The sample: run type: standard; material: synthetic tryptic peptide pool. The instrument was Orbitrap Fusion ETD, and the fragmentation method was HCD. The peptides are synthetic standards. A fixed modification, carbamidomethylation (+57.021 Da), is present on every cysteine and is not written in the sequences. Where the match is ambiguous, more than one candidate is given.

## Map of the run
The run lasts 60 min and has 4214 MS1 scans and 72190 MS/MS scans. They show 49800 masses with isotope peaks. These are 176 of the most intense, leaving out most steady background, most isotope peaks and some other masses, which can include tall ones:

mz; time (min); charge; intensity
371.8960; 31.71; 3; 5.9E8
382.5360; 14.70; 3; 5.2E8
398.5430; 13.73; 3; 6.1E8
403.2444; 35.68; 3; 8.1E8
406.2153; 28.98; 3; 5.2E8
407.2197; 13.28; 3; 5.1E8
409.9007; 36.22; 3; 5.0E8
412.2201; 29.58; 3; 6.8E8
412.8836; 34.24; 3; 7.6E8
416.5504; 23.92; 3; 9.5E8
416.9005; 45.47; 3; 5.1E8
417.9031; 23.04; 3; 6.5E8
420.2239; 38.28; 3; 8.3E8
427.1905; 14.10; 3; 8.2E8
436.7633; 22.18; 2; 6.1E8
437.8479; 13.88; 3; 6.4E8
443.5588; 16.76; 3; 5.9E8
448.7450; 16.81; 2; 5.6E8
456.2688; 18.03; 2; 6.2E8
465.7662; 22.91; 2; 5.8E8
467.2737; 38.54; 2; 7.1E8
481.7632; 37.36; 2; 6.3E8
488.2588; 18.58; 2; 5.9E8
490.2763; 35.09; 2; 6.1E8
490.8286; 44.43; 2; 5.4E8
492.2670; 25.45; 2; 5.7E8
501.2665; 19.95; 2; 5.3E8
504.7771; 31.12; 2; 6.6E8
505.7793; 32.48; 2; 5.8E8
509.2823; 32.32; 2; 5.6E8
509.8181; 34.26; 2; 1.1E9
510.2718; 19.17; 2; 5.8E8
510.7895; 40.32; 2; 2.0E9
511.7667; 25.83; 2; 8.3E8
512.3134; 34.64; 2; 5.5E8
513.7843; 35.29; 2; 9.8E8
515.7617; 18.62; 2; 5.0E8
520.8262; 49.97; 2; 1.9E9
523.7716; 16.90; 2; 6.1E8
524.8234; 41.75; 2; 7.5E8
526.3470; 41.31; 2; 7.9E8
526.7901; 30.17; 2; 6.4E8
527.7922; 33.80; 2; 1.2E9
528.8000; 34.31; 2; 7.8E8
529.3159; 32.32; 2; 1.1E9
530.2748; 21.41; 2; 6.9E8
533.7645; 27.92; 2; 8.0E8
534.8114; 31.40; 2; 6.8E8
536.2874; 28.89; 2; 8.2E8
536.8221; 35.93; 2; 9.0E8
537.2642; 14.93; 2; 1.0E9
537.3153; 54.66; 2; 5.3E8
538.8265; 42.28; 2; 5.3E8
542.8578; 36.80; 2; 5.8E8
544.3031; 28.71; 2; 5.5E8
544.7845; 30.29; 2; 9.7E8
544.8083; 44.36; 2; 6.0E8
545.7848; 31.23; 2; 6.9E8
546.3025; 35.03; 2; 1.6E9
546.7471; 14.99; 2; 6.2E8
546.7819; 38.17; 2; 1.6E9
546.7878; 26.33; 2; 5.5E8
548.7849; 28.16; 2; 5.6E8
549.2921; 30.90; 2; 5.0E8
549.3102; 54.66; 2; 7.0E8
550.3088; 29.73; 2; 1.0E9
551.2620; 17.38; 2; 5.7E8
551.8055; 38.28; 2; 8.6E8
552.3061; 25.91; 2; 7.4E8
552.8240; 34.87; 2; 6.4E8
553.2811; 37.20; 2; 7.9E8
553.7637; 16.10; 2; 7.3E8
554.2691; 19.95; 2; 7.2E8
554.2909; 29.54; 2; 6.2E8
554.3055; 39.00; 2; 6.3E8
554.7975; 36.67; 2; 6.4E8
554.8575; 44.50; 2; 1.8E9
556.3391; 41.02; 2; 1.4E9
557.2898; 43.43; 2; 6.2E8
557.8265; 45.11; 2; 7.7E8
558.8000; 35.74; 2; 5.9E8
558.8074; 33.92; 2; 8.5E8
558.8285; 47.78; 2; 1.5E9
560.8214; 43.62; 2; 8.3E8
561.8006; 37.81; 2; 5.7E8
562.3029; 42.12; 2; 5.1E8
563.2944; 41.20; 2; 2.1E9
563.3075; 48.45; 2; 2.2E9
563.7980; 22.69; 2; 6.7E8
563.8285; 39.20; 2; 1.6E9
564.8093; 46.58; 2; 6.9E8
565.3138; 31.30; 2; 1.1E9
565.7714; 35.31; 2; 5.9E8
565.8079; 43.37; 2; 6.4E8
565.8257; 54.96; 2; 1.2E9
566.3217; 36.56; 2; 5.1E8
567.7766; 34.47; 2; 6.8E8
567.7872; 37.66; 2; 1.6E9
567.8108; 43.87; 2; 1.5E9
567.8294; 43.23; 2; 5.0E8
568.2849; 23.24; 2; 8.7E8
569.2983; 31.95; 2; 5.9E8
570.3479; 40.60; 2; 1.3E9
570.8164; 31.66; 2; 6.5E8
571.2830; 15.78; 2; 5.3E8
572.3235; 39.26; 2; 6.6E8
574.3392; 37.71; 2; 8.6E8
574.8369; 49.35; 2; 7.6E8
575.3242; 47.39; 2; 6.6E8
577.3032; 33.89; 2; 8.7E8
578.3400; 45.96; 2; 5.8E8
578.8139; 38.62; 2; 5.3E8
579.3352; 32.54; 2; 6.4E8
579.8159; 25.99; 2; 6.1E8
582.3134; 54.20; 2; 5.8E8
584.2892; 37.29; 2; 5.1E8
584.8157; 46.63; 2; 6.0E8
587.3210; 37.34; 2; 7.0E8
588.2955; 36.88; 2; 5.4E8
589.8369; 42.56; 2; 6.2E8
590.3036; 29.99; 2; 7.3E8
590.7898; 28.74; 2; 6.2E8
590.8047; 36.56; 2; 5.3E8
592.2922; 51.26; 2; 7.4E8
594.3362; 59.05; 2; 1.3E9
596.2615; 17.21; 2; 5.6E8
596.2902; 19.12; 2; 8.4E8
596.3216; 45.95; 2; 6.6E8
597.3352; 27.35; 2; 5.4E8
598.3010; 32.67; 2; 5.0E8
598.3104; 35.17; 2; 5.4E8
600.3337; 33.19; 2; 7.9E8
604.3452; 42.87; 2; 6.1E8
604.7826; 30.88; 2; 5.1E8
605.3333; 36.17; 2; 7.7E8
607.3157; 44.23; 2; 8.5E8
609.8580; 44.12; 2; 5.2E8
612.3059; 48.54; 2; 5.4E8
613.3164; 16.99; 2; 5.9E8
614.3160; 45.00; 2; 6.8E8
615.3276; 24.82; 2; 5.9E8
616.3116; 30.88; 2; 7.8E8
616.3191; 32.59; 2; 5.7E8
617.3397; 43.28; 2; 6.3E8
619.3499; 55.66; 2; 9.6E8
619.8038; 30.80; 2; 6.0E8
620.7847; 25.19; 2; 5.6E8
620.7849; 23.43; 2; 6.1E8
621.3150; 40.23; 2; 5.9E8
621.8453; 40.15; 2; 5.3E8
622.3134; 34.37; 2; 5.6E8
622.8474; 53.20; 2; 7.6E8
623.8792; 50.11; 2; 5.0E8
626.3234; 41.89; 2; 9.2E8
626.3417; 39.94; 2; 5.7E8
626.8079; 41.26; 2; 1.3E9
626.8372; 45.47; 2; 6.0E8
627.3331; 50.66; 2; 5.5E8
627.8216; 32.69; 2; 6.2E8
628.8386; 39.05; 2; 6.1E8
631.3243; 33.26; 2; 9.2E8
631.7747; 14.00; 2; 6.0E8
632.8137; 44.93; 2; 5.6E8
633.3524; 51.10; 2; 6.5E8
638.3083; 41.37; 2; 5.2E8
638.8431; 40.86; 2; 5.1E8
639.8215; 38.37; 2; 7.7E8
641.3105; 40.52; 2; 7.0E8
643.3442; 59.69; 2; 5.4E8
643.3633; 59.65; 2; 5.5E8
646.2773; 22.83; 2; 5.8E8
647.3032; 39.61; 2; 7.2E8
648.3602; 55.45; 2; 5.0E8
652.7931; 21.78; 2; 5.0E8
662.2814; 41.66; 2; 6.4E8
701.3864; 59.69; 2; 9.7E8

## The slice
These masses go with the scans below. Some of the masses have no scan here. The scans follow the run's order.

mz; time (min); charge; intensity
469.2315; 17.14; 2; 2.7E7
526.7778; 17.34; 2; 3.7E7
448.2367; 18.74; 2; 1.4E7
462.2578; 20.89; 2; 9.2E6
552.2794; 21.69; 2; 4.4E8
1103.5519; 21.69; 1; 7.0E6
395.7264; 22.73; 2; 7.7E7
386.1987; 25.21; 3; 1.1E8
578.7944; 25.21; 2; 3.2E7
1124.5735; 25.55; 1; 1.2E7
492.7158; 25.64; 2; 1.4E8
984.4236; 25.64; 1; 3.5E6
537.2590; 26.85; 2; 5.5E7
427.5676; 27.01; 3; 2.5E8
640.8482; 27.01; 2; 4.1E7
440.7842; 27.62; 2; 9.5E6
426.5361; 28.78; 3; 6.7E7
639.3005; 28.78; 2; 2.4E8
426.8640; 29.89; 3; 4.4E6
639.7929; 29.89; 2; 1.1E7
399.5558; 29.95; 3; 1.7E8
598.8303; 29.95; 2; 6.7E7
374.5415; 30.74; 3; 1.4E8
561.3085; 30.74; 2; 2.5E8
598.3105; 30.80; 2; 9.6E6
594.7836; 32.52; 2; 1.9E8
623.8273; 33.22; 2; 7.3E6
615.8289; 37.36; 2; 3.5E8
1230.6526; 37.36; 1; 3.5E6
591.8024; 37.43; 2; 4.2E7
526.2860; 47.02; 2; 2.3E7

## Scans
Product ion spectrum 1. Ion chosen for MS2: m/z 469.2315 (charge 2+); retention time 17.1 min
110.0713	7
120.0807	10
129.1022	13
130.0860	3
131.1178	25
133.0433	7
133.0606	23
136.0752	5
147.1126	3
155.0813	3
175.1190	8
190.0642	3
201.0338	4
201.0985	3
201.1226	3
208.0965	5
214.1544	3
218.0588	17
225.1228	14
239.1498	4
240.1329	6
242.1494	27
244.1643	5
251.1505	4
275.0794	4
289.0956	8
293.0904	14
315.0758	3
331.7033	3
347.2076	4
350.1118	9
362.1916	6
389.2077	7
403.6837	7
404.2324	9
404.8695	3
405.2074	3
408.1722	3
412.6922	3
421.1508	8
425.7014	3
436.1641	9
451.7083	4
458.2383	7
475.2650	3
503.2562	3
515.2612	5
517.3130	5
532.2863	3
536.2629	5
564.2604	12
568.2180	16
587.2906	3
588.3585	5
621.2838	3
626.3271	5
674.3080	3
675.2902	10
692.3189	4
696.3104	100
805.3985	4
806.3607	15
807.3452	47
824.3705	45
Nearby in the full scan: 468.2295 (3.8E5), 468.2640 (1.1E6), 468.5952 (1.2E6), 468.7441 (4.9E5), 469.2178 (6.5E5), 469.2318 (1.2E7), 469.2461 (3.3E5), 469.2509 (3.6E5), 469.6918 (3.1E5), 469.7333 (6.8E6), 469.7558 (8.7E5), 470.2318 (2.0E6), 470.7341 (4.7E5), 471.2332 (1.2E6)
Call: IQKFAGCGG
Estimated confidence: 0.99
Assigned peaks:
- 133.06: y2
- 293.09: y3
- 350.11: y4
- 421.15: y5
- 568.22: y6
- 696.31: y7
- 824.37: y8
- 412.69: y8++
- 242.15: b2
- 517.31: b4
- 805.40: b7
- 275.08: y3-H2O
- 807.35: y8-NH3
- 225.12: b2-NH3
- 214.15: a2
- 190.06: internal GC-CO
- 218.06: internal GC
- 289.10: internal AGC
- 347.21: internal KFA
- 404.23: internal QKF
- 436.16: internal FAGC
- 475.27: internal QKFA
- 120.08: imm(F)
- 133.04: imm(C(cam))

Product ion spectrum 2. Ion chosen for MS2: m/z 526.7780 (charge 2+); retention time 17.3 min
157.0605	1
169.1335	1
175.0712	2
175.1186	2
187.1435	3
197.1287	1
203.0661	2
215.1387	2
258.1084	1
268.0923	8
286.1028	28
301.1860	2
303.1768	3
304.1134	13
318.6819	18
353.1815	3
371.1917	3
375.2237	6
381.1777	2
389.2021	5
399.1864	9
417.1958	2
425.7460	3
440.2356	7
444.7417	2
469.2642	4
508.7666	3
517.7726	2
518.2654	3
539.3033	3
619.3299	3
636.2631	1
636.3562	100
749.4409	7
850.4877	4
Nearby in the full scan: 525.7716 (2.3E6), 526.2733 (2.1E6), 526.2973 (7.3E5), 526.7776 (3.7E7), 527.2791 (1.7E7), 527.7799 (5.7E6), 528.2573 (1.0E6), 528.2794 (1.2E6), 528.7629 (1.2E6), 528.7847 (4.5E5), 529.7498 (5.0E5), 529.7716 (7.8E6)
Call: N(+0.98)STLPVHQR
Estimated confidence: 0.99
Assigned peaks:
- 175.12: y1
- 303.18: y2
- 440.24: y3
- 539.30: y4
- 636.36: y5
- 318.68: y5++
- 749.44: y6
- 375.22: y6++
- 850.49: y7
- 425.75: y7++
- 469.26: y8++
- 203.07: b2
- 304.11: b3
- 417.20: b4
- 619.33: y5-NH3
- 286.10: b3-H2O
- 399.19: b4-H2O
- 175.07: a2
- 389.20: a4
- 517.77: precursor-H2O++
- 518.27: precursor-NH3++
- 169.13: internal PV-CO
- 187.14: internal TL-CO
- 197.13: internal PV
- 215.14: internal TL

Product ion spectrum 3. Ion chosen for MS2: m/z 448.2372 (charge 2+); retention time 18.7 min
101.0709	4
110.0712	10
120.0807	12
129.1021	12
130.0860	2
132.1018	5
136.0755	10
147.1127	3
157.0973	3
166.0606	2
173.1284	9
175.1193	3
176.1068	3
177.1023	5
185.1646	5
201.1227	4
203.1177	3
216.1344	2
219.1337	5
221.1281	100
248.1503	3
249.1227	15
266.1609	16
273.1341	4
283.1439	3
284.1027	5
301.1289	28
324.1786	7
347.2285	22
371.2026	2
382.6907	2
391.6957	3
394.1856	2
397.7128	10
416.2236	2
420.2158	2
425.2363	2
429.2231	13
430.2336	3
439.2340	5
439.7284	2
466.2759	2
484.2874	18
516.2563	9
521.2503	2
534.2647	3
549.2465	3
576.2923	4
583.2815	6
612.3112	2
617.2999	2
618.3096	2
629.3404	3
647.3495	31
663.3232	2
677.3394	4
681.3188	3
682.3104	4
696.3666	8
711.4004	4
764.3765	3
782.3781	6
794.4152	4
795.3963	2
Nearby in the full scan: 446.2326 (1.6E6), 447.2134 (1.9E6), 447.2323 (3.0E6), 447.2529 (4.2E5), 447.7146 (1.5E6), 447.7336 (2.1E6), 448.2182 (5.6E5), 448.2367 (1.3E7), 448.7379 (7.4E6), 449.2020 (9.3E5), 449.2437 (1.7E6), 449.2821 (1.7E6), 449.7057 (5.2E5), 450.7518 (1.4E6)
Call: TFYHKSL
Estimated confidence: 0.99
Assigned peaks:
- 132.10: y1
- 219.13: y2
- 347.23: y3
- 484.29: y4
- 647.35: y5
- 324.18: y5++
- 794.42: y6
- 397.71: y6++
- 249.12: b2
- 549.25: b4
- 677.34: b5
- 764.38: b6
- 382.69: b6++
- 201.12: y2-H2O
- 466.28: y4-H2O
- 629.34: y5-H2O
- 221.13: a2
- 521.25: a4
- 439.23: precursor-H2O++
- 439.73: precursor-NH3++
- 216.13: internal KS
- 266.16: internal HK
- 273.13: internal YH-CO
- 301.13: internal YH
- 429.22: internal YHK
- 516.26: internal YHKS
- 576.29: internal FYHK
- 110.07: imm(H)
- 120.08: imm(F)
- 136.08: imm(Y)
- 430.23: internal YHK 13C

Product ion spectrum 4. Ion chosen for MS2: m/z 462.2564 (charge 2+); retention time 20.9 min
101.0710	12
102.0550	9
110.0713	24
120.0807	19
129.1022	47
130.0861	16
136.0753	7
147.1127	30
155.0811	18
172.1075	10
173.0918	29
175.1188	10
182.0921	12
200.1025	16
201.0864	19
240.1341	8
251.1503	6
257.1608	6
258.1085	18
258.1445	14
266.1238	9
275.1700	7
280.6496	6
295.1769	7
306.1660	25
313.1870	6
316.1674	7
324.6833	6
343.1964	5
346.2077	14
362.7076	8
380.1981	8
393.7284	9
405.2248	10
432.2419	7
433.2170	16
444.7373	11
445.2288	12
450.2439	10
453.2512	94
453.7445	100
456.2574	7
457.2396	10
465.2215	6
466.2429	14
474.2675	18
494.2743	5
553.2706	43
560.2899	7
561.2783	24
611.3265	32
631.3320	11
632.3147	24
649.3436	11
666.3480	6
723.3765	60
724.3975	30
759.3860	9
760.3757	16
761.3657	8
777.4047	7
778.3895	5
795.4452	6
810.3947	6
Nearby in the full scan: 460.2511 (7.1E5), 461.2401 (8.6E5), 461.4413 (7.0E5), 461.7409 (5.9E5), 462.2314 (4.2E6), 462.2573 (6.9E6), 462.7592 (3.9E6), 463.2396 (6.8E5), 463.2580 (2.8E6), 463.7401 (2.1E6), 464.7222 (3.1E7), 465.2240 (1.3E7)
Call: QAIHQAQK
Estimated confidence: 0.99
Assigned peaks:
- 147.11: y1
- 275.17: y2
- 346.21: y3
- 474.27: y4
- 611.33: y5
- 306.17: y5++
- 724.40: y6
- 362.71: y6++
- 795.45: y7
- 200.10: b2
- 313.19: b3
- 450.24: b4
- 649.34: b6
- 777.40: b7
- 129.10: y1-H2O
- 130.09: y1-NH3
- 257.16: y2-H2O
- 258.14: y2-NH3
- 456.26: y4-H2O
- 457.24: y4-NH3
- 182.09: b2-H2O
- 295.18: b3-H2O
- 433.22: b4-NH3
- 560.29: b5-H2O
- 561.28: b5-NH3
- 280.65: b5-H2O++
- 631.33: b6-H2O
- 632.31: b6-NH3
- 316.17: b6-H2O++
- 759.39: b7-H2O
- 760.38: b7-NH3
- 380.20: b7-H2O++
- 101.07: a1
- 172.11: a2
- 453.25: precursor-H2O++
- 453.74: precursor-NH3++
- 251.15: internal IH
- 266.12: internal HQ
- 465.22: internal HQAQ
- 110.07: imm(H)

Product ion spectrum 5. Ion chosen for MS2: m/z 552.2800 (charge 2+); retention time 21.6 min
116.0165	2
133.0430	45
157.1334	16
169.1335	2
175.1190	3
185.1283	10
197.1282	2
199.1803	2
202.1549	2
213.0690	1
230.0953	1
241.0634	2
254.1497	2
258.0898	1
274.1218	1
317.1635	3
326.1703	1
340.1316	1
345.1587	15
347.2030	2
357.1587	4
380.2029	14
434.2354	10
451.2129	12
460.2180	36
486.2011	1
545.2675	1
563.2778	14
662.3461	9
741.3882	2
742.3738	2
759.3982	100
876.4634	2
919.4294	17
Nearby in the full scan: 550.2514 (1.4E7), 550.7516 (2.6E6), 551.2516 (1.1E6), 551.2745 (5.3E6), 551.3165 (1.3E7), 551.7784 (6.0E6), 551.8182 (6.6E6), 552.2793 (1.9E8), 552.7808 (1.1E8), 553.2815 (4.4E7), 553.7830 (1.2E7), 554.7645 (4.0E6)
Call: ALCPVESATR
Estimated confidence: 0.99
Assigned peaks:
- 175.12: y1
- 347.20: y3
- 434.24: y4
- 563.28: y5
- 662.35: y6
- 759.40: y7
- 380.20: y7++
- 919.43: y8
- 460.22: y8++
- 185.13: b2
- 345.16: b3
- 545.27: y5-H2O
- 741.39: y7-H2O
- 742.37: y7-NH3
- 451.21: y8-H2O++
- 157.13: a2
- 317.16: a3
- 169.13: internal PV-CO
- 197.13: internal PV
- 230.10: internal CP-CO
- 258.09: internal CP
- 274.12: internal LC
- 326.17: internal PVE
- 357.16: internal CPV
- 486.20: internal CPVE
- 133.04: imm(C(cam))

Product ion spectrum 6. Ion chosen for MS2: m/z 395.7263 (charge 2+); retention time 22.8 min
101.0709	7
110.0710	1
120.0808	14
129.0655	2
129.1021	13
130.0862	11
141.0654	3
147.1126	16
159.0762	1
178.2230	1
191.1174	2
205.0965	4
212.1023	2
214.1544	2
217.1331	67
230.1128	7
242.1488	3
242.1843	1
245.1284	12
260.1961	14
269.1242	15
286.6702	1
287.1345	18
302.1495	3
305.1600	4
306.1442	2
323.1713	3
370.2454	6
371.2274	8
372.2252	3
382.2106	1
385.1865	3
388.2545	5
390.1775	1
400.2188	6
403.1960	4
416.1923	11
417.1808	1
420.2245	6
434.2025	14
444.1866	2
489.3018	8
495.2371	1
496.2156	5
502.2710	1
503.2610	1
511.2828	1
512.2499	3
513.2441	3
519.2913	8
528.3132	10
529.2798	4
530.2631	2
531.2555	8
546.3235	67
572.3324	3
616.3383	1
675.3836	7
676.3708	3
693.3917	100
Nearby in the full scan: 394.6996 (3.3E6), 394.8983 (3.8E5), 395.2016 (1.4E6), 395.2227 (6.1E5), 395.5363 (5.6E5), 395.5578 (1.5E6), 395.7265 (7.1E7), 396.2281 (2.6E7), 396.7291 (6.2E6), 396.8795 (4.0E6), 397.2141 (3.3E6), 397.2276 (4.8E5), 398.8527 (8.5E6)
Call: PFGTQIK
Estimated confidence: 0.99
Assigned peaks:
- 147.11: y1
- 260.20: y2
- 388.25: y3
- 489.30: y4
- 546.32: y5
- 693.39: y6
- 245.13: b2
- 302.15: b3
- 403.20: b4
- 531.26: b5
- 129.10: y1-H2O
- 130.09: y1-NH3
- 242.18: y2-H2O
- 370.25: y3-H2O
- 371.23: y3-NH3
- 528.31: y5-H2O
- 675.38: y6-H2O
- 676.37: y6-NH3
- 385.19: b4-H2O
- 513.24: b5-H2O
- 217.13: a2
- 503.26: a5
- 141.07: internal GT-H2O
- 159.08: internal GT
- 205.10: internal FG
- 212.10: internal TQ-H2O
- 214.15: internal QI-CO
- 230.11: internal TQ
- 242.15: internal QI
- 269.12: internal GTQ-H2O
- 287.13: internal GTQ
- 306.14: internal FGT
- 400.22: internal GTQI
- 434.20: internal FGTQ
- 101.07: imm(Q)
- 120.08: imm(F)
- 372.23: y3-NH3 13C

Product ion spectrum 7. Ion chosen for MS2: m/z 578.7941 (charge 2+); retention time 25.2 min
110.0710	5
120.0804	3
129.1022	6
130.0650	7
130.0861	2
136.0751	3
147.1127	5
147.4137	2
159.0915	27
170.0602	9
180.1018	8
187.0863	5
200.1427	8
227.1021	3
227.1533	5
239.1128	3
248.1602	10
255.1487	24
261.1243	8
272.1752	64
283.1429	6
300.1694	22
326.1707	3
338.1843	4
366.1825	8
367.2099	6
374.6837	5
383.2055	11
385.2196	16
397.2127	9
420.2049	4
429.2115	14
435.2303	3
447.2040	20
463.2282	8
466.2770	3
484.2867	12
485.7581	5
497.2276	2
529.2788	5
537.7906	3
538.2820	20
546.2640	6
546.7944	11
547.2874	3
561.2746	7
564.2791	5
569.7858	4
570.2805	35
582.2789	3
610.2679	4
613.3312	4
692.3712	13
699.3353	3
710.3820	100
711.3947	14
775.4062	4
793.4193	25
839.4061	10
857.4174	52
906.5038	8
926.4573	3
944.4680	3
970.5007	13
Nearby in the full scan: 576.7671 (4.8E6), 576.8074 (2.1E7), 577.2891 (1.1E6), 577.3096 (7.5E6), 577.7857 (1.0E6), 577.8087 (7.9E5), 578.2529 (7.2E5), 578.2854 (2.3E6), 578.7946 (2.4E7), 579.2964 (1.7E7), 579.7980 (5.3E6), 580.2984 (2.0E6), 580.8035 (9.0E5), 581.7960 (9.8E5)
Call: WLM(+15.99)PEVHTK
Estimated confidence: 0.99
Assigned peaks:
- 147.11: y1
- 248.16: y2
- 385.22: y3
- 484.29: y4
- 613.33: y5
- 710.38: y6
- 857.42: y7
- 429.21: y7++
- 970.50: y8
- 485.76: y8++
- 300.17: b2
- 447.20: b3
- 129.10: y1-H2O
- 130.09: y1-NH3
- 367.21: y3-H2O
- 466.28: y4-H2O
- 692.37: y6-H2O
- 793.42: y7-CH4SO
- 839.41: y7-H2O
- 397.21: y7-CH4SO++
- 420.20: y7-H2O++
- 906.50: y8-CH4SO
- 383.21: b3-CH4SO
- 272.18: a2
- 546.79: precursor-CH4SO++
- 569.79: precursor-H2O++
- 570.28: precursor-NH3++
- 227.10: internal PE
- 239.11: internal HT
- 261.12: internal LM(+15.99)
- 326.17: internal PEV
- 338.18: internal VHT
- 366.18: internal EVH
- 463.23: internal PEVH
- 564.28: internal PEVHT
- 110.07: imm(H)
- 159.09: imm(W)
- 547.29: precursor-CH4SO++ 13C
- 711.39: y6 13C

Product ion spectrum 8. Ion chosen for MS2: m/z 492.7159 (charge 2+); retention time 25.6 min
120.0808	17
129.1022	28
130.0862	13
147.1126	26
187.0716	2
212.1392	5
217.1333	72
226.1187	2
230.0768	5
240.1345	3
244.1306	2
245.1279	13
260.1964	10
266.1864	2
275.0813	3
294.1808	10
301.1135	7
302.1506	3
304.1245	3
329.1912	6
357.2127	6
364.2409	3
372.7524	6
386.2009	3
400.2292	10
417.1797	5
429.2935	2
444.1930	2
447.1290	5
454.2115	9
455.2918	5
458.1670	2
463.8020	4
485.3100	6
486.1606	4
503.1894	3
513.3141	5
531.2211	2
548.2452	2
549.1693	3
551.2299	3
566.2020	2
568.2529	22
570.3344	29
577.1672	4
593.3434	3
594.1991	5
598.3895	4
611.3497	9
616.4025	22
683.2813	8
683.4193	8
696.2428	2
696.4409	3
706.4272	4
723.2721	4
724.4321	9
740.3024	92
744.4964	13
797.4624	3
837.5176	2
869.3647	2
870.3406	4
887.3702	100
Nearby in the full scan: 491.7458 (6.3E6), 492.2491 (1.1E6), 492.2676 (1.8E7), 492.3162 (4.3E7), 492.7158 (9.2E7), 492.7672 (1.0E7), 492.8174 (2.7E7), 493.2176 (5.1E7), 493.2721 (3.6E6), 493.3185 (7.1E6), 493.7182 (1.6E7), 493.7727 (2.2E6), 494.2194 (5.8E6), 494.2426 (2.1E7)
Call: PFGDNCFK
Estimated confidence: 0.99
Assigned peaks:
- 147.11: y1
- 294.18: y2
- 454.21: y3
- 568.25: y4
- 683.28: y5
- 740.30: y6
- 887.37: y7
- 444.19: y7++
- 245.13: b2
- 302.15: b3
- 417.18: b4
- 531.22: b5
- 129.10: y1-H2O
- 130.09: y1-NH3
- 551.23: y4-NH3
- 723.27: y6-NH3
- 869.36: y7-H2O
- 870.34: y7-NH3
- 217.13: a2
- 230.08: internal DN
- 275.08: internal NC
- 447.13: internal GDNC
- 120.08: imm(F)

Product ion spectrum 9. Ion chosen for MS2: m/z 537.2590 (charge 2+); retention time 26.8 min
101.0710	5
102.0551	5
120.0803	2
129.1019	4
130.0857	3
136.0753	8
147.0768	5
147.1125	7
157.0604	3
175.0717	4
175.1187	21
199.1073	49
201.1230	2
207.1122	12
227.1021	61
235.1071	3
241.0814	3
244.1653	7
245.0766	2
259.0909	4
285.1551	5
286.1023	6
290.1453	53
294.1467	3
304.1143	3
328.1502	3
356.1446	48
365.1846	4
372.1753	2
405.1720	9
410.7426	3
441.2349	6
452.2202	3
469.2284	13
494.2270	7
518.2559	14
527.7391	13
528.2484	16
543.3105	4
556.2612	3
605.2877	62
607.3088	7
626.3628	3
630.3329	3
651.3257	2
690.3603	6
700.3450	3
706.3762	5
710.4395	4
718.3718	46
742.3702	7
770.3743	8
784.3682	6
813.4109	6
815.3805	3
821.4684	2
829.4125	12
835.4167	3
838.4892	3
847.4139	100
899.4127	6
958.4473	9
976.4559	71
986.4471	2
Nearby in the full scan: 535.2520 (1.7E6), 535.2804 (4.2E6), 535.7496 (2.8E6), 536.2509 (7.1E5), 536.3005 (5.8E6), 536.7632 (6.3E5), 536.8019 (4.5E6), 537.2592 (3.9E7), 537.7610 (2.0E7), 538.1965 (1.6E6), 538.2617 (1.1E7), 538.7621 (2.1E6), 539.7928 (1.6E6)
Call: PEELSLDDR
Estimated confidence: 0.99
Assigned peaks:
- 175.12: y1
- 290.15: y2
- 405.17: y3
- 518.26: y4
- 605.29: y5
- 718.37: y6
- 847.41: y7
- 976.46: y8
- 227.10: b2
- 356.14: b3
- 469.23: b4
- 556.26: b5
- 784.37: b7
- 958.45: y8-H2O
- 199.11: a2
- 328.15: a3
- 441.23: a4
- 528.25: precursor-H2O++
- 201.12: internal LS
- 241.08: internal EE-H2O
- 259.09: internal EE
- 372.18: internal EEL
- 102.06: imm(E)

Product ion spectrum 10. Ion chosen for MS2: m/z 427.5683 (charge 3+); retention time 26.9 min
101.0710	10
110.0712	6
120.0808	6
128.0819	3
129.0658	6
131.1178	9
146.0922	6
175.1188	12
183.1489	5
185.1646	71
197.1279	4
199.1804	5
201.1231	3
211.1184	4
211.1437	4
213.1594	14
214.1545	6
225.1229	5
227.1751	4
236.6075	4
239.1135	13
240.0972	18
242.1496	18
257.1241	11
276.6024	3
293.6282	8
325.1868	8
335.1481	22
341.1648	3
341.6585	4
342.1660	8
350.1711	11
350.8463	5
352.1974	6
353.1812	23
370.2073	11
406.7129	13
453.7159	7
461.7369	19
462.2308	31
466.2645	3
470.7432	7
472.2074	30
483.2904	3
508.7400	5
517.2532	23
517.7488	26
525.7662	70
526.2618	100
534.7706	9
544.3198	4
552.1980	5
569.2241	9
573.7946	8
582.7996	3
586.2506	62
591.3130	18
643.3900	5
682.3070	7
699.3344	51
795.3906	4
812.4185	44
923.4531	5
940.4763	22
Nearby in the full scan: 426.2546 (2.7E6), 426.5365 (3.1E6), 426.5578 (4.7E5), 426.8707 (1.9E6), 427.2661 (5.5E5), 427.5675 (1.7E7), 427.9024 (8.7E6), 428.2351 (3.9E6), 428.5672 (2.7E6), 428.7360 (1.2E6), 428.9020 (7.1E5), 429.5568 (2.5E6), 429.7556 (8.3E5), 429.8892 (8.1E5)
Call: VLQQLLNHCR
Estimated confidence: 0.99
Assigned peaks:
- 175.12: y1
- 335.15: y2
- 472.21: y3
- 236.61: y3++
- 586.25: y4
- 293.63: y4++
- 699.33: y5
- 350.17: y5++
- 812.42: y6
- 406.71: y6++
- 940.48: y7
- 470.74: y7++
- 534.77: y8++
- 591.31: y9++
- 213.16: b2
- 569.22: y4-NH3
- 682.31: y5-NH3
- 341.66: y5-NH3++
- 795.39: y6-NH3
- 923.45: y7-NH3
- 462.23: y7-NH3++
- 526.26: y8-NH3++
- 582.80: y9-NH3++
- 185.16: a2
- 199.18: internal LL-CO
- 214.15: internal LQ-CO
- 227.18: internal LL
- 242.15: internal LQ
- 257.12: internal QQ
- 370.21: internal LQQ
- 483.29: internal LQQL
- 101.07: imm(Q)
- 110.07: imm(H)

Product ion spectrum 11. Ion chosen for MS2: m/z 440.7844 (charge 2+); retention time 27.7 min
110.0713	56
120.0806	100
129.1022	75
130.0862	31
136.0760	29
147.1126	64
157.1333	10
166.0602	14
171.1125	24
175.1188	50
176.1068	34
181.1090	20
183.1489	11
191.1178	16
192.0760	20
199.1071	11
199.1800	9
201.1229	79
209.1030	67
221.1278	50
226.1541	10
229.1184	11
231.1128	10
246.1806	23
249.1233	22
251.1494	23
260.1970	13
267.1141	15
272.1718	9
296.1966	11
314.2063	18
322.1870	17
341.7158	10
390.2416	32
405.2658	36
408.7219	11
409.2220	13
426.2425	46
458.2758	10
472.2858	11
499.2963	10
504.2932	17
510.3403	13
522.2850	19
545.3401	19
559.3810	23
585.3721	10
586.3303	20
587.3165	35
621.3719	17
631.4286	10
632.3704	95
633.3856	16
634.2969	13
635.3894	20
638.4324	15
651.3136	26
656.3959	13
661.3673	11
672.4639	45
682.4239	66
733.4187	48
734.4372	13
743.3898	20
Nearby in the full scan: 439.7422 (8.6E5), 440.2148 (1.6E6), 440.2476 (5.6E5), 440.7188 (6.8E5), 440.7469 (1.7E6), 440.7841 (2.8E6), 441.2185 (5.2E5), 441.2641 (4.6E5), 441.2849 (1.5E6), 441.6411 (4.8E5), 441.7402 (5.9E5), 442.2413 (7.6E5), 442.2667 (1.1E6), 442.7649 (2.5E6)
Call: AHLSILVK
Estimated confidence: 0.99
Assigned peaks:
- 147.11: y1
- 246.18: y2
- 559.38: y5
- 672.46: y6
- 405.27: y7++
- 209.10: b2
- 322.19: b3
- 409.22: b4
- 635.39: b6
- 129.10: y1-H2O
- 130.09: y1-NH3
- 504.29: b5-H2O
- 181.11: a2
- 296.20: internal LSI-H2O
- 314.21: internal LSI
- 110.07: imm(H)

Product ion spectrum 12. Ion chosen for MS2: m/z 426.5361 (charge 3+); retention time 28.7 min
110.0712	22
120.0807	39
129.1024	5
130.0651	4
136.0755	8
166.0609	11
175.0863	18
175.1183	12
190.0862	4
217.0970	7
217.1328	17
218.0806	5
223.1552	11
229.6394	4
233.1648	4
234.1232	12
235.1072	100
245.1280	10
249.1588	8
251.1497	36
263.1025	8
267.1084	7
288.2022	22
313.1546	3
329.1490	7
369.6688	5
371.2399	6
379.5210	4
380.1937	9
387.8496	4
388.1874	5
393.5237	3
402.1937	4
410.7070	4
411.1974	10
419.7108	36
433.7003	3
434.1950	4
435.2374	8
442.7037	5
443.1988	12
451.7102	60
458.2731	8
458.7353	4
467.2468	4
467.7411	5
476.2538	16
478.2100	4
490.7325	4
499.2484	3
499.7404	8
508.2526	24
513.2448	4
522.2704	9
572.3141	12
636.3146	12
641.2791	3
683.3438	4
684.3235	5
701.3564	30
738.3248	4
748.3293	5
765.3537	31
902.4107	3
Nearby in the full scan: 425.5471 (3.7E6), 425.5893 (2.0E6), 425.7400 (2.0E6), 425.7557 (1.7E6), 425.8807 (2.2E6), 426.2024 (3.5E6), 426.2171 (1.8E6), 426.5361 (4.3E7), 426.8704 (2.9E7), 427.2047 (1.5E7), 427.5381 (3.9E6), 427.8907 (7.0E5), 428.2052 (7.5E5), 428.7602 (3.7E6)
Call: DFLHENSM(+15.99)LR
Estimated confidence: 0.99
Assigned peaks:
- 175.12: y1
- 288.20: y2
- 435.24: y3
- 522.27: y4
- 636.31: y5
- 765.35: y6
- 902.41: y7
- 451.71: y7++
- 508.25: y8++
- 388.19: y9+++
- 263.10: b2
- 513.24: b4
- 371.24: y3-CH4SO
- 458.27: y4-CH4SO
- 572.31: y5-CH4SO
- 701.36: y6-CH4SO
- 748.33: y6-NH3
- 419.71: y7-CH4SO++
- 442.70: y7-H2O++
- 443.20: y7-NH3++
- 476.25: y8-CH4SO++
- 499.25: y8-H2O++
- 499.74: y8-NH3++
- 738.32: b6-H2O
- 235.11: a2
- 223.16: internal LH-CO
- 251.15: internal LH
- 267.11: internal HE
- 380.19: internal LHE
- 110.07: imm(H)
- 120.08: imm(F)

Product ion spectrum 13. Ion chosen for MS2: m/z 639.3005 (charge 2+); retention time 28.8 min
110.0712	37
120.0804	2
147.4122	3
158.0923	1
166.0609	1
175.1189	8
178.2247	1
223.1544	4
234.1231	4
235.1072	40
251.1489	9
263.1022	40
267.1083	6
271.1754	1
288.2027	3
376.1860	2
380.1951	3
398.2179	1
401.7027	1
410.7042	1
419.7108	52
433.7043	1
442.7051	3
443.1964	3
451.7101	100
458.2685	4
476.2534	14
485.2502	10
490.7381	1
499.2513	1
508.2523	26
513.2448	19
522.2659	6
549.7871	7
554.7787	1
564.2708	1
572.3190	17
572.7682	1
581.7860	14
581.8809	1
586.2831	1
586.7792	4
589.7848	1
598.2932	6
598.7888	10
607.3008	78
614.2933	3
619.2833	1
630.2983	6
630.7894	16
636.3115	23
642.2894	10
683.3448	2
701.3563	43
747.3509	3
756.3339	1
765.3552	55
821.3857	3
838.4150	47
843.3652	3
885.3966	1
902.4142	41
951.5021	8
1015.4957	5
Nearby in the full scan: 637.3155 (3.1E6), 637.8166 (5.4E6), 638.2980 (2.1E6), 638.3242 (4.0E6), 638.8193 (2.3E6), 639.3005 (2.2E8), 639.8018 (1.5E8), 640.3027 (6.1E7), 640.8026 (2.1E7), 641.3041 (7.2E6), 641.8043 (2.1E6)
The same neutral mass as scan 12, in a different charge state and at about the same time. The peaks in common include that scan's y1, y2, y4, y5, y6, y7, y7++ and y8++.
Call: DFLHENSM(+15.99)LR
Estimated confidence: 0.99
Assigned peaks:
- 175.12: y1
- 288.20: y2
- 522.27: y4
- 636.31: y5
- 765.36: y6
- 902.41: y7
- 451.71: y7++
- 1015.50: y8
- 508.25: y8++
- 581.79: y9++
- 263.10: b2
- 376.19: b3
- 513.24: b4
- 642.29: b5
- 756.33: b6
- 843.37: b7
- 158.09: y1-NH3
- 271.18: y2-NH3
- 458.27: y4-CH4SO
- 572.32: y5-CH4SO
- 619.28: y5-NH3
- 701.36: y6-CH4SO
- 747.35: y6-H2O
- 838.42: y7-CH4SO
- 419.71: y7-CH4SO++
- 442.71: y7-H2O++
- 443.20: y7-NH3++
- 951.50: y8-CH4SO
- 476.25: y8-CH4SO++
- 499.25: y8-H2O++
- 549.79: y9-CH4SO++
- 235.11: a2
- 485.25: a4
- 614.29: a5
- 607.30: precursor-CH4SO++
- 630.30: precursor-H2O++
- 630.79: precursor-NH3++
- 223.15: internal LH-CO
- 251.15: internal LH
- 267.11: internal HE
- 380.20: internal LHE
- 398.22: internal FLH
- 110.07: imm(H)
- 120.08: imm(F)

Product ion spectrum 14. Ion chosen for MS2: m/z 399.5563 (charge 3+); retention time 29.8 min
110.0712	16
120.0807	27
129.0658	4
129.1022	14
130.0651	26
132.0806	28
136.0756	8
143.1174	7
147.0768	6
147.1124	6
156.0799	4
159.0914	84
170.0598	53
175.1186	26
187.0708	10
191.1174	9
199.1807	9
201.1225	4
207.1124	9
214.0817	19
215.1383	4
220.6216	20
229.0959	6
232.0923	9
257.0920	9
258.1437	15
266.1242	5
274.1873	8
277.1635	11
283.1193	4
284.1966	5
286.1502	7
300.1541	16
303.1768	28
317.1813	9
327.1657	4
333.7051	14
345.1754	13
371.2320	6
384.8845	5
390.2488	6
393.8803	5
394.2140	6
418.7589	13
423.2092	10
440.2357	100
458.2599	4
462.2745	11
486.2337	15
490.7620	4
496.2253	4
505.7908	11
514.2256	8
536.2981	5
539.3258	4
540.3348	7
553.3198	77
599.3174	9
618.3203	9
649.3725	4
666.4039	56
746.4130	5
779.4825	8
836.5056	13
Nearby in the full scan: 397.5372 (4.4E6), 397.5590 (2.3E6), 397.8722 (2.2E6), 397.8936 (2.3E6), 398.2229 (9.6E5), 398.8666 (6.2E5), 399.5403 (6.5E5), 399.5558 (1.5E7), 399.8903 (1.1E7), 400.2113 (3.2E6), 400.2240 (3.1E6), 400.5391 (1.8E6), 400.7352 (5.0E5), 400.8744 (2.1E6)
Call: WSSGLLIHQR
Estimated confidence: 0.99
Assigned peaks:
- 175.12: y1
- 303.18: y2
- 440.24: y3
- 220.62: y3++
- 553.32: y4
- 277.16: y4++
- 666.40: y5
- 333.71: y5++
- 779.48: y6
- 390.25: y6++
- 836.51: y7
- 418.76: y7++
- 462.27: y8++
- 505.79: y9++
- 286.15: y2-NH3
- 423.21: y3-NH3
- 536.30: y4-NH3
- 649.37: y5-NH3
- 393.88: precursor-NH3+++
- 214.08: internal SSG-H2O
- 232.09: internal SSG
- 258.14: internal SGL
- 266.12: internal HQ
- 284.20: internal GLL
- 345.18: internal SSGL
- 371.23: internal SGLL
- 110.07: imm(H)
- 159.09: imm(W)
- 394.21: precursor-NH3+++ 13C

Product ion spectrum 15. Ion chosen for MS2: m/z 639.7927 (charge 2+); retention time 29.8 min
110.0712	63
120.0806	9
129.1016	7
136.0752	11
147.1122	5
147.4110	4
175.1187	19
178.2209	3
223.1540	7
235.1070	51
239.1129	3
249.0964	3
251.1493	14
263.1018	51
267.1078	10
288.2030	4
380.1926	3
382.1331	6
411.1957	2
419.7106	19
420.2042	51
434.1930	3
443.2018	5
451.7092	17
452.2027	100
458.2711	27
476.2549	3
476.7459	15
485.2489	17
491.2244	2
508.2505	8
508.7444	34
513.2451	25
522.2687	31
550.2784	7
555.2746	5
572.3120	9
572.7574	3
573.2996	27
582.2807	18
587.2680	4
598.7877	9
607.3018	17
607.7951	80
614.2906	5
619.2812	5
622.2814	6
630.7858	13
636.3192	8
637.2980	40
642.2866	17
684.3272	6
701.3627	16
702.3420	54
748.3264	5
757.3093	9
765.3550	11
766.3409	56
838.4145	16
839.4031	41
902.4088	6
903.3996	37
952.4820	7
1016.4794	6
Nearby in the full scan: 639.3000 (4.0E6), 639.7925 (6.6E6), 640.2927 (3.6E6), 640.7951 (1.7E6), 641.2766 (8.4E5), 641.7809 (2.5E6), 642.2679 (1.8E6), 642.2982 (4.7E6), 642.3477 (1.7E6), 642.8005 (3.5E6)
Relative to scan 12, this peptide measures about 0.98 Da heavier. Shared peaks include scan 12's b2, b4, y1, y2 and y4. Shifted by that mass, divided by the ion's charge: that scan's y5 to 637.30, y6 to 766.34, y7 to 903.40, y7++ to 452.20, y8++ to 508.74.
Call: DFLHEN(+0.98)SM(+15.99)LR
Estimated confidence: 0.99
Assigned peaks:
- 175.12: y1
- 288.20: y2
- 522.27: y4
- 637.30: y5
- 766.34: y6
- 903.40: y7
- 452.20: y7++
- 1016.48: y8
- 508.74: y8++
- 582.28: y9++
- 263.10: b2
- 513.25: b4
- 642.29: b5
- 757.31: b6
- 458.27: y4-CH4SO
- 573.30: y5-CH4SO
- 619.28: y5-H2O
- 702.34: y6-CH4SO
- 748.33: y6-H2O
- 839.40: y7-CH4SO
- 420.20: y7-CH4SO++
- 443.20: y7-H2O++
- 952.48: y8-CH4SO
- 476.75: y8-CH4SO++
- 550.28: y9-CH4SO++
- 235.11: a2
- 485.25: a4
- 614.29: a5
- 607.80: precursor-CH4SO++
- 630.79: precursor-H2O++
- 223.15: internal LH-CO
- 239.11: internal HE-CO
- 249.10: internal HE-H2O
- 251.15: internal LH
- 267.11: internal HE
- 380.19: internal LHE
- 382.13: internal HEN(+0.98)
- 110.07: imm(H)
- 120.08: imm(F)

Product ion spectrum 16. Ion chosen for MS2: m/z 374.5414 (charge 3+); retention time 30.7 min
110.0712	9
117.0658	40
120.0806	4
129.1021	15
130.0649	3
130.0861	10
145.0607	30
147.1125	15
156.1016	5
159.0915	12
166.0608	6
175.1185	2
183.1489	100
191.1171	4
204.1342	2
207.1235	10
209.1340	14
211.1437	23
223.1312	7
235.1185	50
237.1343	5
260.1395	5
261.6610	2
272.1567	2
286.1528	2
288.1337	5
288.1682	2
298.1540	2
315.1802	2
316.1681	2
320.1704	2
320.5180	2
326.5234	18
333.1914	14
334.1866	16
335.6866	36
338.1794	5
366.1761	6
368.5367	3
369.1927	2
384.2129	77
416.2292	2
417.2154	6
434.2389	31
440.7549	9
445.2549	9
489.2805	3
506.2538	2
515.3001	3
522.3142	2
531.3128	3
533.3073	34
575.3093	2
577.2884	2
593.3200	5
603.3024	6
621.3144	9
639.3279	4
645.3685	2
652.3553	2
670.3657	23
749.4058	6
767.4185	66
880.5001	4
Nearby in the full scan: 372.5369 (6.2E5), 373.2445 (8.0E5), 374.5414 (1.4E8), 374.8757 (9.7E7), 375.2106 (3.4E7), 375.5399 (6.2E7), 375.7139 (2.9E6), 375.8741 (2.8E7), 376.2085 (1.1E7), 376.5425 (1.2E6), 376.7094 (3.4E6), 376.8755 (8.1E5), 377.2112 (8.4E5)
Call: GSPLPHVTWK
Estimated confidence: 0.99
Assigned peaks:
- 147.11: y1
- 333.19: y2
- 434.24: y3
- 533.31: y4
- 670.37: y5
- 335.69: y5++
- 767.42: y6
- 384.21: y6++
- 880.50: y7
- 440.75: y7++
- 489.28: y8++
- 326.52: y8+++
- 145.06: b2
- 129.10: y1-H2O
- 130.09: y1-NH3
- 315.18: y2-H2O
- 316.17: y2-NH3
- 416.23: y3-H2O
- 417.22: y3-NH3
- 515.30: y4-H2O
- 652.36: y5-H2O
- 749.41: y6-H2O
- 286.15: b6-H2O++
- 117.07: a2
- 368.54: precursor-H2O+++
- 183.15: internal PL-CO
- 207.12: internal PH-CO
- 211.14: internal PL
- 235.12: internal PH
- 237.13: internal HV
- 260.14: internal TW-CO
- 288.13: internal TW
- 320.17: internal HVT-H2O
- 334.19: internal PHV
- 338.18: internal HVT
- 445.25: internal PLPH
- 621.31: internal PHVTW
- 645.37: internal PLPHVT
- 110.07: imm(H)
- 159.09: imm(W)

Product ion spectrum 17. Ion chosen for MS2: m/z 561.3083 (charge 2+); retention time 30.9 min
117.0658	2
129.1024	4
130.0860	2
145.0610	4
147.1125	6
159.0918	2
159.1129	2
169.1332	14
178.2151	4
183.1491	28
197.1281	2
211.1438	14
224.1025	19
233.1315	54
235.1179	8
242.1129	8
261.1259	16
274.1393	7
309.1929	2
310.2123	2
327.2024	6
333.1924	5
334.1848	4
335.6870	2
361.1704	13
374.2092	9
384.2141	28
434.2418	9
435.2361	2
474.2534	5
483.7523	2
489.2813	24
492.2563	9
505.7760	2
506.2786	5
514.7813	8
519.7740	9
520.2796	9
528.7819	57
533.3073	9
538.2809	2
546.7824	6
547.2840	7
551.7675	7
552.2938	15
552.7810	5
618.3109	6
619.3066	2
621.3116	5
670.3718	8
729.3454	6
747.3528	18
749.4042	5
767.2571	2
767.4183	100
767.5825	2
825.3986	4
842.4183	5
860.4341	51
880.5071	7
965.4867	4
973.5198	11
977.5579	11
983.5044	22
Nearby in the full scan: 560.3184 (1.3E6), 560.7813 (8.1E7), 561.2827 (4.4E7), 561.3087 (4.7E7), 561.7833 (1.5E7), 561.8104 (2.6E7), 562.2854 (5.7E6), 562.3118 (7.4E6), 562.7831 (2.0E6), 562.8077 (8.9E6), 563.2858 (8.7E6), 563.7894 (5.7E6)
The same neutral mass as scan 16, in a different charge state and at about the same time. Recurring here: that scan's y3, y4, y5, y5++, y6, y6++, y7 and y8++.
Call: GSPLPHVTWK
Estimated confidence: 0.99
Assigned peaks:
- 147.11: y1
- 333.19: y2
- 434.24: y3
- 533.31: y4
- 670.37: y5
- 335.69: y5++
- 767.42: y6
- 384.21: y6++
- 880.51: y7
- 977.56: y8
- 489.28: y8++
- 145.06: b2
- 242.11: b3
- 129.10: y1-H2O
- 130.09: y1-NH3
- 749.40: y6-H2O
- 224.10: b3-H2O
- 117.07: a2
- 334.18: internal PHV
- 435.24: internal PHVT
- 621.31: internal PHVTW
- 159.09: imm(W)

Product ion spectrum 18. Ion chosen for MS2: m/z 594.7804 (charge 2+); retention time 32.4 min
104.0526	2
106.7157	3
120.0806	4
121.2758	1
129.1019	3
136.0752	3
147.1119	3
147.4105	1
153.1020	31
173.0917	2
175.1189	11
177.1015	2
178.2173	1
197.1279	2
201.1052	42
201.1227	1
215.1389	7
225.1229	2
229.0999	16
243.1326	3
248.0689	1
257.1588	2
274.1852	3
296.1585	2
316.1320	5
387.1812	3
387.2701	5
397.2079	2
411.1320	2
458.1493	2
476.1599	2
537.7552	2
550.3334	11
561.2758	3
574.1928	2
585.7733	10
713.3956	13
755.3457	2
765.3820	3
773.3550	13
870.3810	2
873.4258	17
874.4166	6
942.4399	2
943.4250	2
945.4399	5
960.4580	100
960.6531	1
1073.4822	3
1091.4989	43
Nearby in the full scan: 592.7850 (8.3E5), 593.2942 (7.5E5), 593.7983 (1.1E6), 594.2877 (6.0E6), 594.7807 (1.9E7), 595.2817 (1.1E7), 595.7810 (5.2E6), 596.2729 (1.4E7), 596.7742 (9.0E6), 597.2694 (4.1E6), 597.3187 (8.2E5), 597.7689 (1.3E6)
Call: PMSCYYIVR
Estimated confidence: 0.99
Assigned peaks:
- 175.12: y1
- 274.19: y2
- 387.27: y3
- 550.33: y4
- 713.40: y5
- 873.43: y6
- 960.46: y7
- 1091.50: y8
- 229.10: b2
- 316.13: b3
- 476.16: b4
- 257.16: y2-NH3
- 942.44: y7-H2O
- 943.43: y7-NH3
- 1073.48: y8-H2O
- 458.15: b4-H2O
- 201.11: a2
- 585.77: precursor-H2O++
- 248.07: internal SC
- 411.13: internal SCY
- 574.19: internal SCYY
- 104.05: imm(M)
- 136.08: imm(Y)
- 874.42: y6 13C

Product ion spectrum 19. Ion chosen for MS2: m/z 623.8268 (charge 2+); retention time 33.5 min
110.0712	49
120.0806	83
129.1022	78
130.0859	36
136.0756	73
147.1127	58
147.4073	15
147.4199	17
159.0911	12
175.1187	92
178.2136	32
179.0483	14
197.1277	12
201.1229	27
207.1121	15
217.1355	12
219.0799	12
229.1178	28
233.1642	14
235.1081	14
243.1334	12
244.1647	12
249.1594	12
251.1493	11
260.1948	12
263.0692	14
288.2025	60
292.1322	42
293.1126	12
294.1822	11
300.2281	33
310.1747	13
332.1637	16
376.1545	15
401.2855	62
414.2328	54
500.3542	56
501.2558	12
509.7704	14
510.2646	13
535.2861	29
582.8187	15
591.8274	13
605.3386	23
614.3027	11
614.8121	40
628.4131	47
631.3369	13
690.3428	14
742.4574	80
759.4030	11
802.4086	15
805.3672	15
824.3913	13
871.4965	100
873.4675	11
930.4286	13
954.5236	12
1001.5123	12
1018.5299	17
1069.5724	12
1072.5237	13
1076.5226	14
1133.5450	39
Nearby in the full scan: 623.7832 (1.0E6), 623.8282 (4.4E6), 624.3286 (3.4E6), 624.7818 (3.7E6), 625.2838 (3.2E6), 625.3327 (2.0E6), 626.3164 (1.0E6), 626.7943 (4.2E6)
Call: LDM(+15.99)ENQVLLR
Estimated confidence: 0.99
Assigned peaks:
- 175.12: y1
- 288.20: y2
- 401.29: y3
- 500.35: y4
- 628.41: y5
- 742.46: y6
- 871.50: y7
- 1018.53: y8
- 509.77: y8++
- 229.12: b2
- 376.15: b3
- 1072.52: b9
- 954.52: y8-CH4SO
- 1001.51: y8-NH3
- 501.26: y8-NH3++
- 1069.57: y9-CH4SO
- 201.12: a2
- 591.83: precursor-CH4SO++
- 263.07: internal DM(+15.99)
- 510.26: y8++ 13C

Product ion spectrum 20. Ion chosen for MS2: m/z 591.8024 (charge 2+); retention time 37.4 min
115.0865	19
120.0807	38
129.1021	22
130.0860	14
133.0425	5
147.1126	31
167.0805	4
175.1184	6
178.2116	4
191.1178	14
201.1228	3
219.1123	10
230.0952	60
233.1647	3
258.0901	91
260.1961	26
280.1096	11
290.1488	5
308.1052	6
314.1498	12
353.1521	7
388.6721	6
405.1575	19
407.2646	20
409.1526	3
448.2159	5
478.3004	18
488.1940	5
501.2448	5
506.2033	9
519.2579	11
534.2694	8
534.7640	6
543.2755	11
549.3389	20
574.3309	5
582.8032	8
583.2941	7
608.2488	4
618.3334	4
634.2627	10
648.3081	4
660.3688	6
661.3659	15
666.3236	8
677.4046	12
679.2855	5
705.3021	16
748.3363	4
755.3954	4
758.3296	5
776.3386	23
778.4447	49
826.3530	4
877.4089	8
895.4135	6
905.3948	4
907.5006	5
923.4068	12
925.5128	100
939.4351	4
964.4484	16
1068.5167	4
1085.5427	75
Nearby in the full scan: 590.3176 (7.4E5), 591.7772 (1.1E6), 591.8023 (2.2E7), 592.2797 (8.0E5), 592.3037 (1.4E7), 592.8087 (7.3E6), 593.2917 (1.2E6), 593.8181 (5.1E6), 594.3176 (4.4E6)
Call: PCFTQAAFLK
Estimated confidence: 0.99
Assigned peaks:
- 147.11: y1
- 260.20: y2
- 407.26: y3
- 478.30: y4
- 549.34: y5
- 778.44: y7
- 925.51: y8
- 1085.54: y9
- 543.28: y9++
- 258.09: b2
- 405.16: b3
- 506.20: b4
- 634.26: b5
- 705.30: b6
- 776.34: b7
- 923.41: b8
- 129.10: y1-H2O
- 130.09: y1-NH3
- 660.37: y6-NH3
- 907.50: y8-H2O
- 1068.52: y9-NH3
- 534.27: y9-H2O++
- 534.76: y9-NH3++
- 488.19: b4-H2O
- 758.33: b7-H2O
- 905.39: b8-H2O
- 230.10: a2
- 748.34: a7
- 895.41: a8
- 583.29: precursor-NH3++
- 191.12: internal AF-CO
- 219.11: internal AF
- 280.11: internal CF-CO
- 290.15: internal AAF
- 308.11: internal CF
- 409.15: internal CFT
- 448.22: internal FTQA
- 120.08: imm(F)
- 133.04: imm(C(cam))

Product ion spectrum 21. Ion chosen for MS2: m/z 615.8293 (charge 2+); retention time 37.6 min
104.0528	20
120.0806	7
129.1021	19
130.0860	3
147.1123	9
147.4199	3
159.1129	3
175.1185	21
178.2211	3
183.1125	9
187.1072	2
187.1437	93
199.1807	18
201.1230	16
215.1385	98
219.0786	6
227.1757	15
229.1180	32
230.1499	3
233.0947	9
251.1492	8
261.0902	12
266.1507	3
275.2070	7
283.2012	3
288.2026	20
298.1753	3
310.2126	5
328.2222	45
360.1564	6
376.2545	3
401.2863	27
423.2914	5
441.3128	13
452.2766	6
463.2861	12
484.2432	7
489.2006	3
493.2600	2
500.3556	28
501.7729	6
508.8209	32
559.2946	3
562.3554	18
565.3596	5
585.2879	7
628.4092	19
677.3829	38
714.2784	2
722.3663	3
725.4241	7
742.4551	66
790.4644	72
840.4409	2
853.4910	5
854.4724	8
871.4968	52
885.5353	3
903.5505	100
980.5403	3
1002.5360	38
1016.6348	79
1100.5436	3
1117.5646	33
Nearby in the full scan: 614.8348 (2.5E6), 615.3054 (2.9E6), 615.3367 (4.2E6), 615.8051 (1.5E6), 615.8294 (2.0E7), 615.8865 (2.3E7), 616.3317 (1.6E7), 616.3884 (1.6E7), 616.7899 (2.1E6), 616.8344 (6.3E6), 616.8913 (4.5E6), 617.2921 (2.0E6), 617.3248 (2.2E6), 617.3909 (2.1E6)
Relative to scan 19, the neutral mass is about 16.00 Da lighter. Recurring here: scan 19's b2, y1, y2, y3, y4, y5, y6 and y7. Moved by the same mass, divided by the ion's charge: that scan's b3 to 360.16, y8 to 1002.54, y8++ to 501.77.
Call: LDMENQVLLR
Estimated confidence: 0.99
Assigned peaks:
- 175.12: y1
- 288.20: y2
- 401.29: y3
- 500.36: y4
- 628.41: y5
- 742.46: y6
- 871.50: y7
- 1002.54: y8
- 501.77: y8++
- 1117.56: y9
- 229.12: b2
- 360.16: b3
- 489.20: b4
- 725.42: y6-NH3
- 853.49: y7-H2O
- 854.47: y7-NH3
- 493.26: y8-NH3++
- 1100.54: y9-NH3
- 714.28: b6-NH3
- 201.12: a2
- 104.05: imm(M)

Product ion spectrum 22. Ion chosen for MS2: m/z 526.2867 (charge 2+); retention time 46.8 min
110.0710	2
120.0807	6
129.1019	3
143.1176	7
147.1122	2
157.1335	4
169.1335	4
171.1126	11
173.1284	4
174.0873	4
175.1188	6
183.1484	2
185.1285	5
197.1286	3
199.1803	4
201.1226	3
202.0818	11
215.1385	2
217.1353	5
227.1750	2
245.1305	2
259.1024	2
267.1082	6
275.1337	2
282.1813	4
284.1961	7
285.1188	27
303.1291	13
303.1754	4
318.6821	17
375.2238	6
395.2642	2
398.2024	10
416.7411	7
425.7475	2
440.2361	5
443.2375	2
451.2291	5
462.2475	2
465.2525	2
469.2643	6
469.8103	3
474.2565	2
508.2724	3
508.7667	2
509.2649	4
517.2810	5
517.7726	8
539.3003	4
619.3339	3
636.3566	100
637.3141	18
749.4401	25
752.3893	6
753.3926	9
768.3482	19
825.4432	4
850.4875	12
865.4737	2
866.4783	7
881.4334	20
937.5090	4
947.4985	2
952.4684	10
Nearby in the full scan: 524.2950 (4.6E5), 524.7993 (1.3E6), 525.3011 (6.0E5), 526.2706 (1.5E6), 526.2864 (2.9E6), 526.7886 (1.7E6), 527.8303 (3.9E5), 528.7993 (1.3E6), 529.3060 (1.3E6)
Against scan 2, the neutral mass is about 0.98 Da lighter. Recurring here: that scan's y4, y5, y5++, y6, y6++, y7, y7++ and y8++. Moved by the same mass: scan 2's b2 to 202.08, b3 to 303.13.
Call: NSTLPVHQR
Estimated confidence: 0.99
Assigned peaks:
- 175.12: y1
- 303.18: y2
- 440.24: y3
- 539.30: y4
- 636.36: y5
- 318.68: y5++
- 749.44: y6
- 375.22: y6++
- 850.49: y7
- 425.75: y7++
- 469.26: y8++
- 202.08: b2
- 303.13: b3
- 619.33: y5-NH3
- 416.74: y7-H2O++
- 285.12: b3-H2O
- 398.20: b4-H2O
- 174.09: a2
- 275.13: a3
- 517.28: precursor-H2O++
- 517.77: precursor-NH3++
- 169.13: internal PV-CO
- 197.13: internal PV
- 215.14: internal TL
- 462.25: internal PVHQ
- 110.07: imm(H)

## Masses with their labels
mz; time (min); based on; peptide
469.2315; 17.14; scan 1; IQKFAGCGG
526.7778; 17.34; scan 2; N(+0.98)STLPVHQR
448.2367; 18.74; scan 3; TFYHKSL
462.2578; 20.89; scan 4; QAIHQAQK
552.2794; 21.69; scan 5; ALCPVESATR
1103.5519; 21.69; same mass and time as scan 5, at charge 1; ALCPVESATR
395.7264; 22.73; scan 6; PFGTQIK
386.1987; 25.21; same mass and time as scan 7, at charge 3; WLM(+15.99)PEVHTK
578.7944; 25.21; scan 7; WLM(+15.99)PEVHTK
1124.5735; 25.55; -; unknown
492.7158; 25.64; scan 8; PFGDNCFK
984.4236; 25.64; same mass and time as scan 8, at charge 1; PFGDNCFK
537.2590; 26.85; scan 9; PEELSLDDR
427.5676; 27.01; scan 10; VLQQLLNHCR
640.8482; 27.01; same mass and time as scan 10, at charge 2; VLQQLLNHCR
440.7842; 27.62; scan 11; AHLSILVK
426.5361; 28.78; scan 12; DFLHENSM(+15.99)LR
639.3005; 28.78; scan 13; DFLHENSM(+15.99)LR
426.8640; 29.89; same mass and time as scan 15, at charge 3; DFLHEN(+0.98)SM(+15.99)LR
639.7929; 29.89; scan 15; DFLHEN(+0.98)SM(+15.99)LR
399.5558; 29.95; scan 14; WSSGLLIHQR
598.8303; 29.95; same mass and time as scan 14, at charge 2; WSSGLLIHQR
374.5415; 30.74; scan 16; GSPLPHVTWK
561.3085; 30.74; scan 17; GSPLPHVTWK
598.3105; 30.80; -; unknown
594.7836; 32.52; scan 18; PMSCYYIVR
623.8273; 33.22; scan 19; LDM(+15.99)ENQVLLR
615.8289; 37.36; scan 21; LDMENQVLLR
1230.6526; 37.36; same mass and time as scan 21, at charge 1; LDMENQVLLR
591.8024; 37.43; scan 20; PCFTQAAFLK
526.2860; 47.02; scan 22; NSTLPVHQR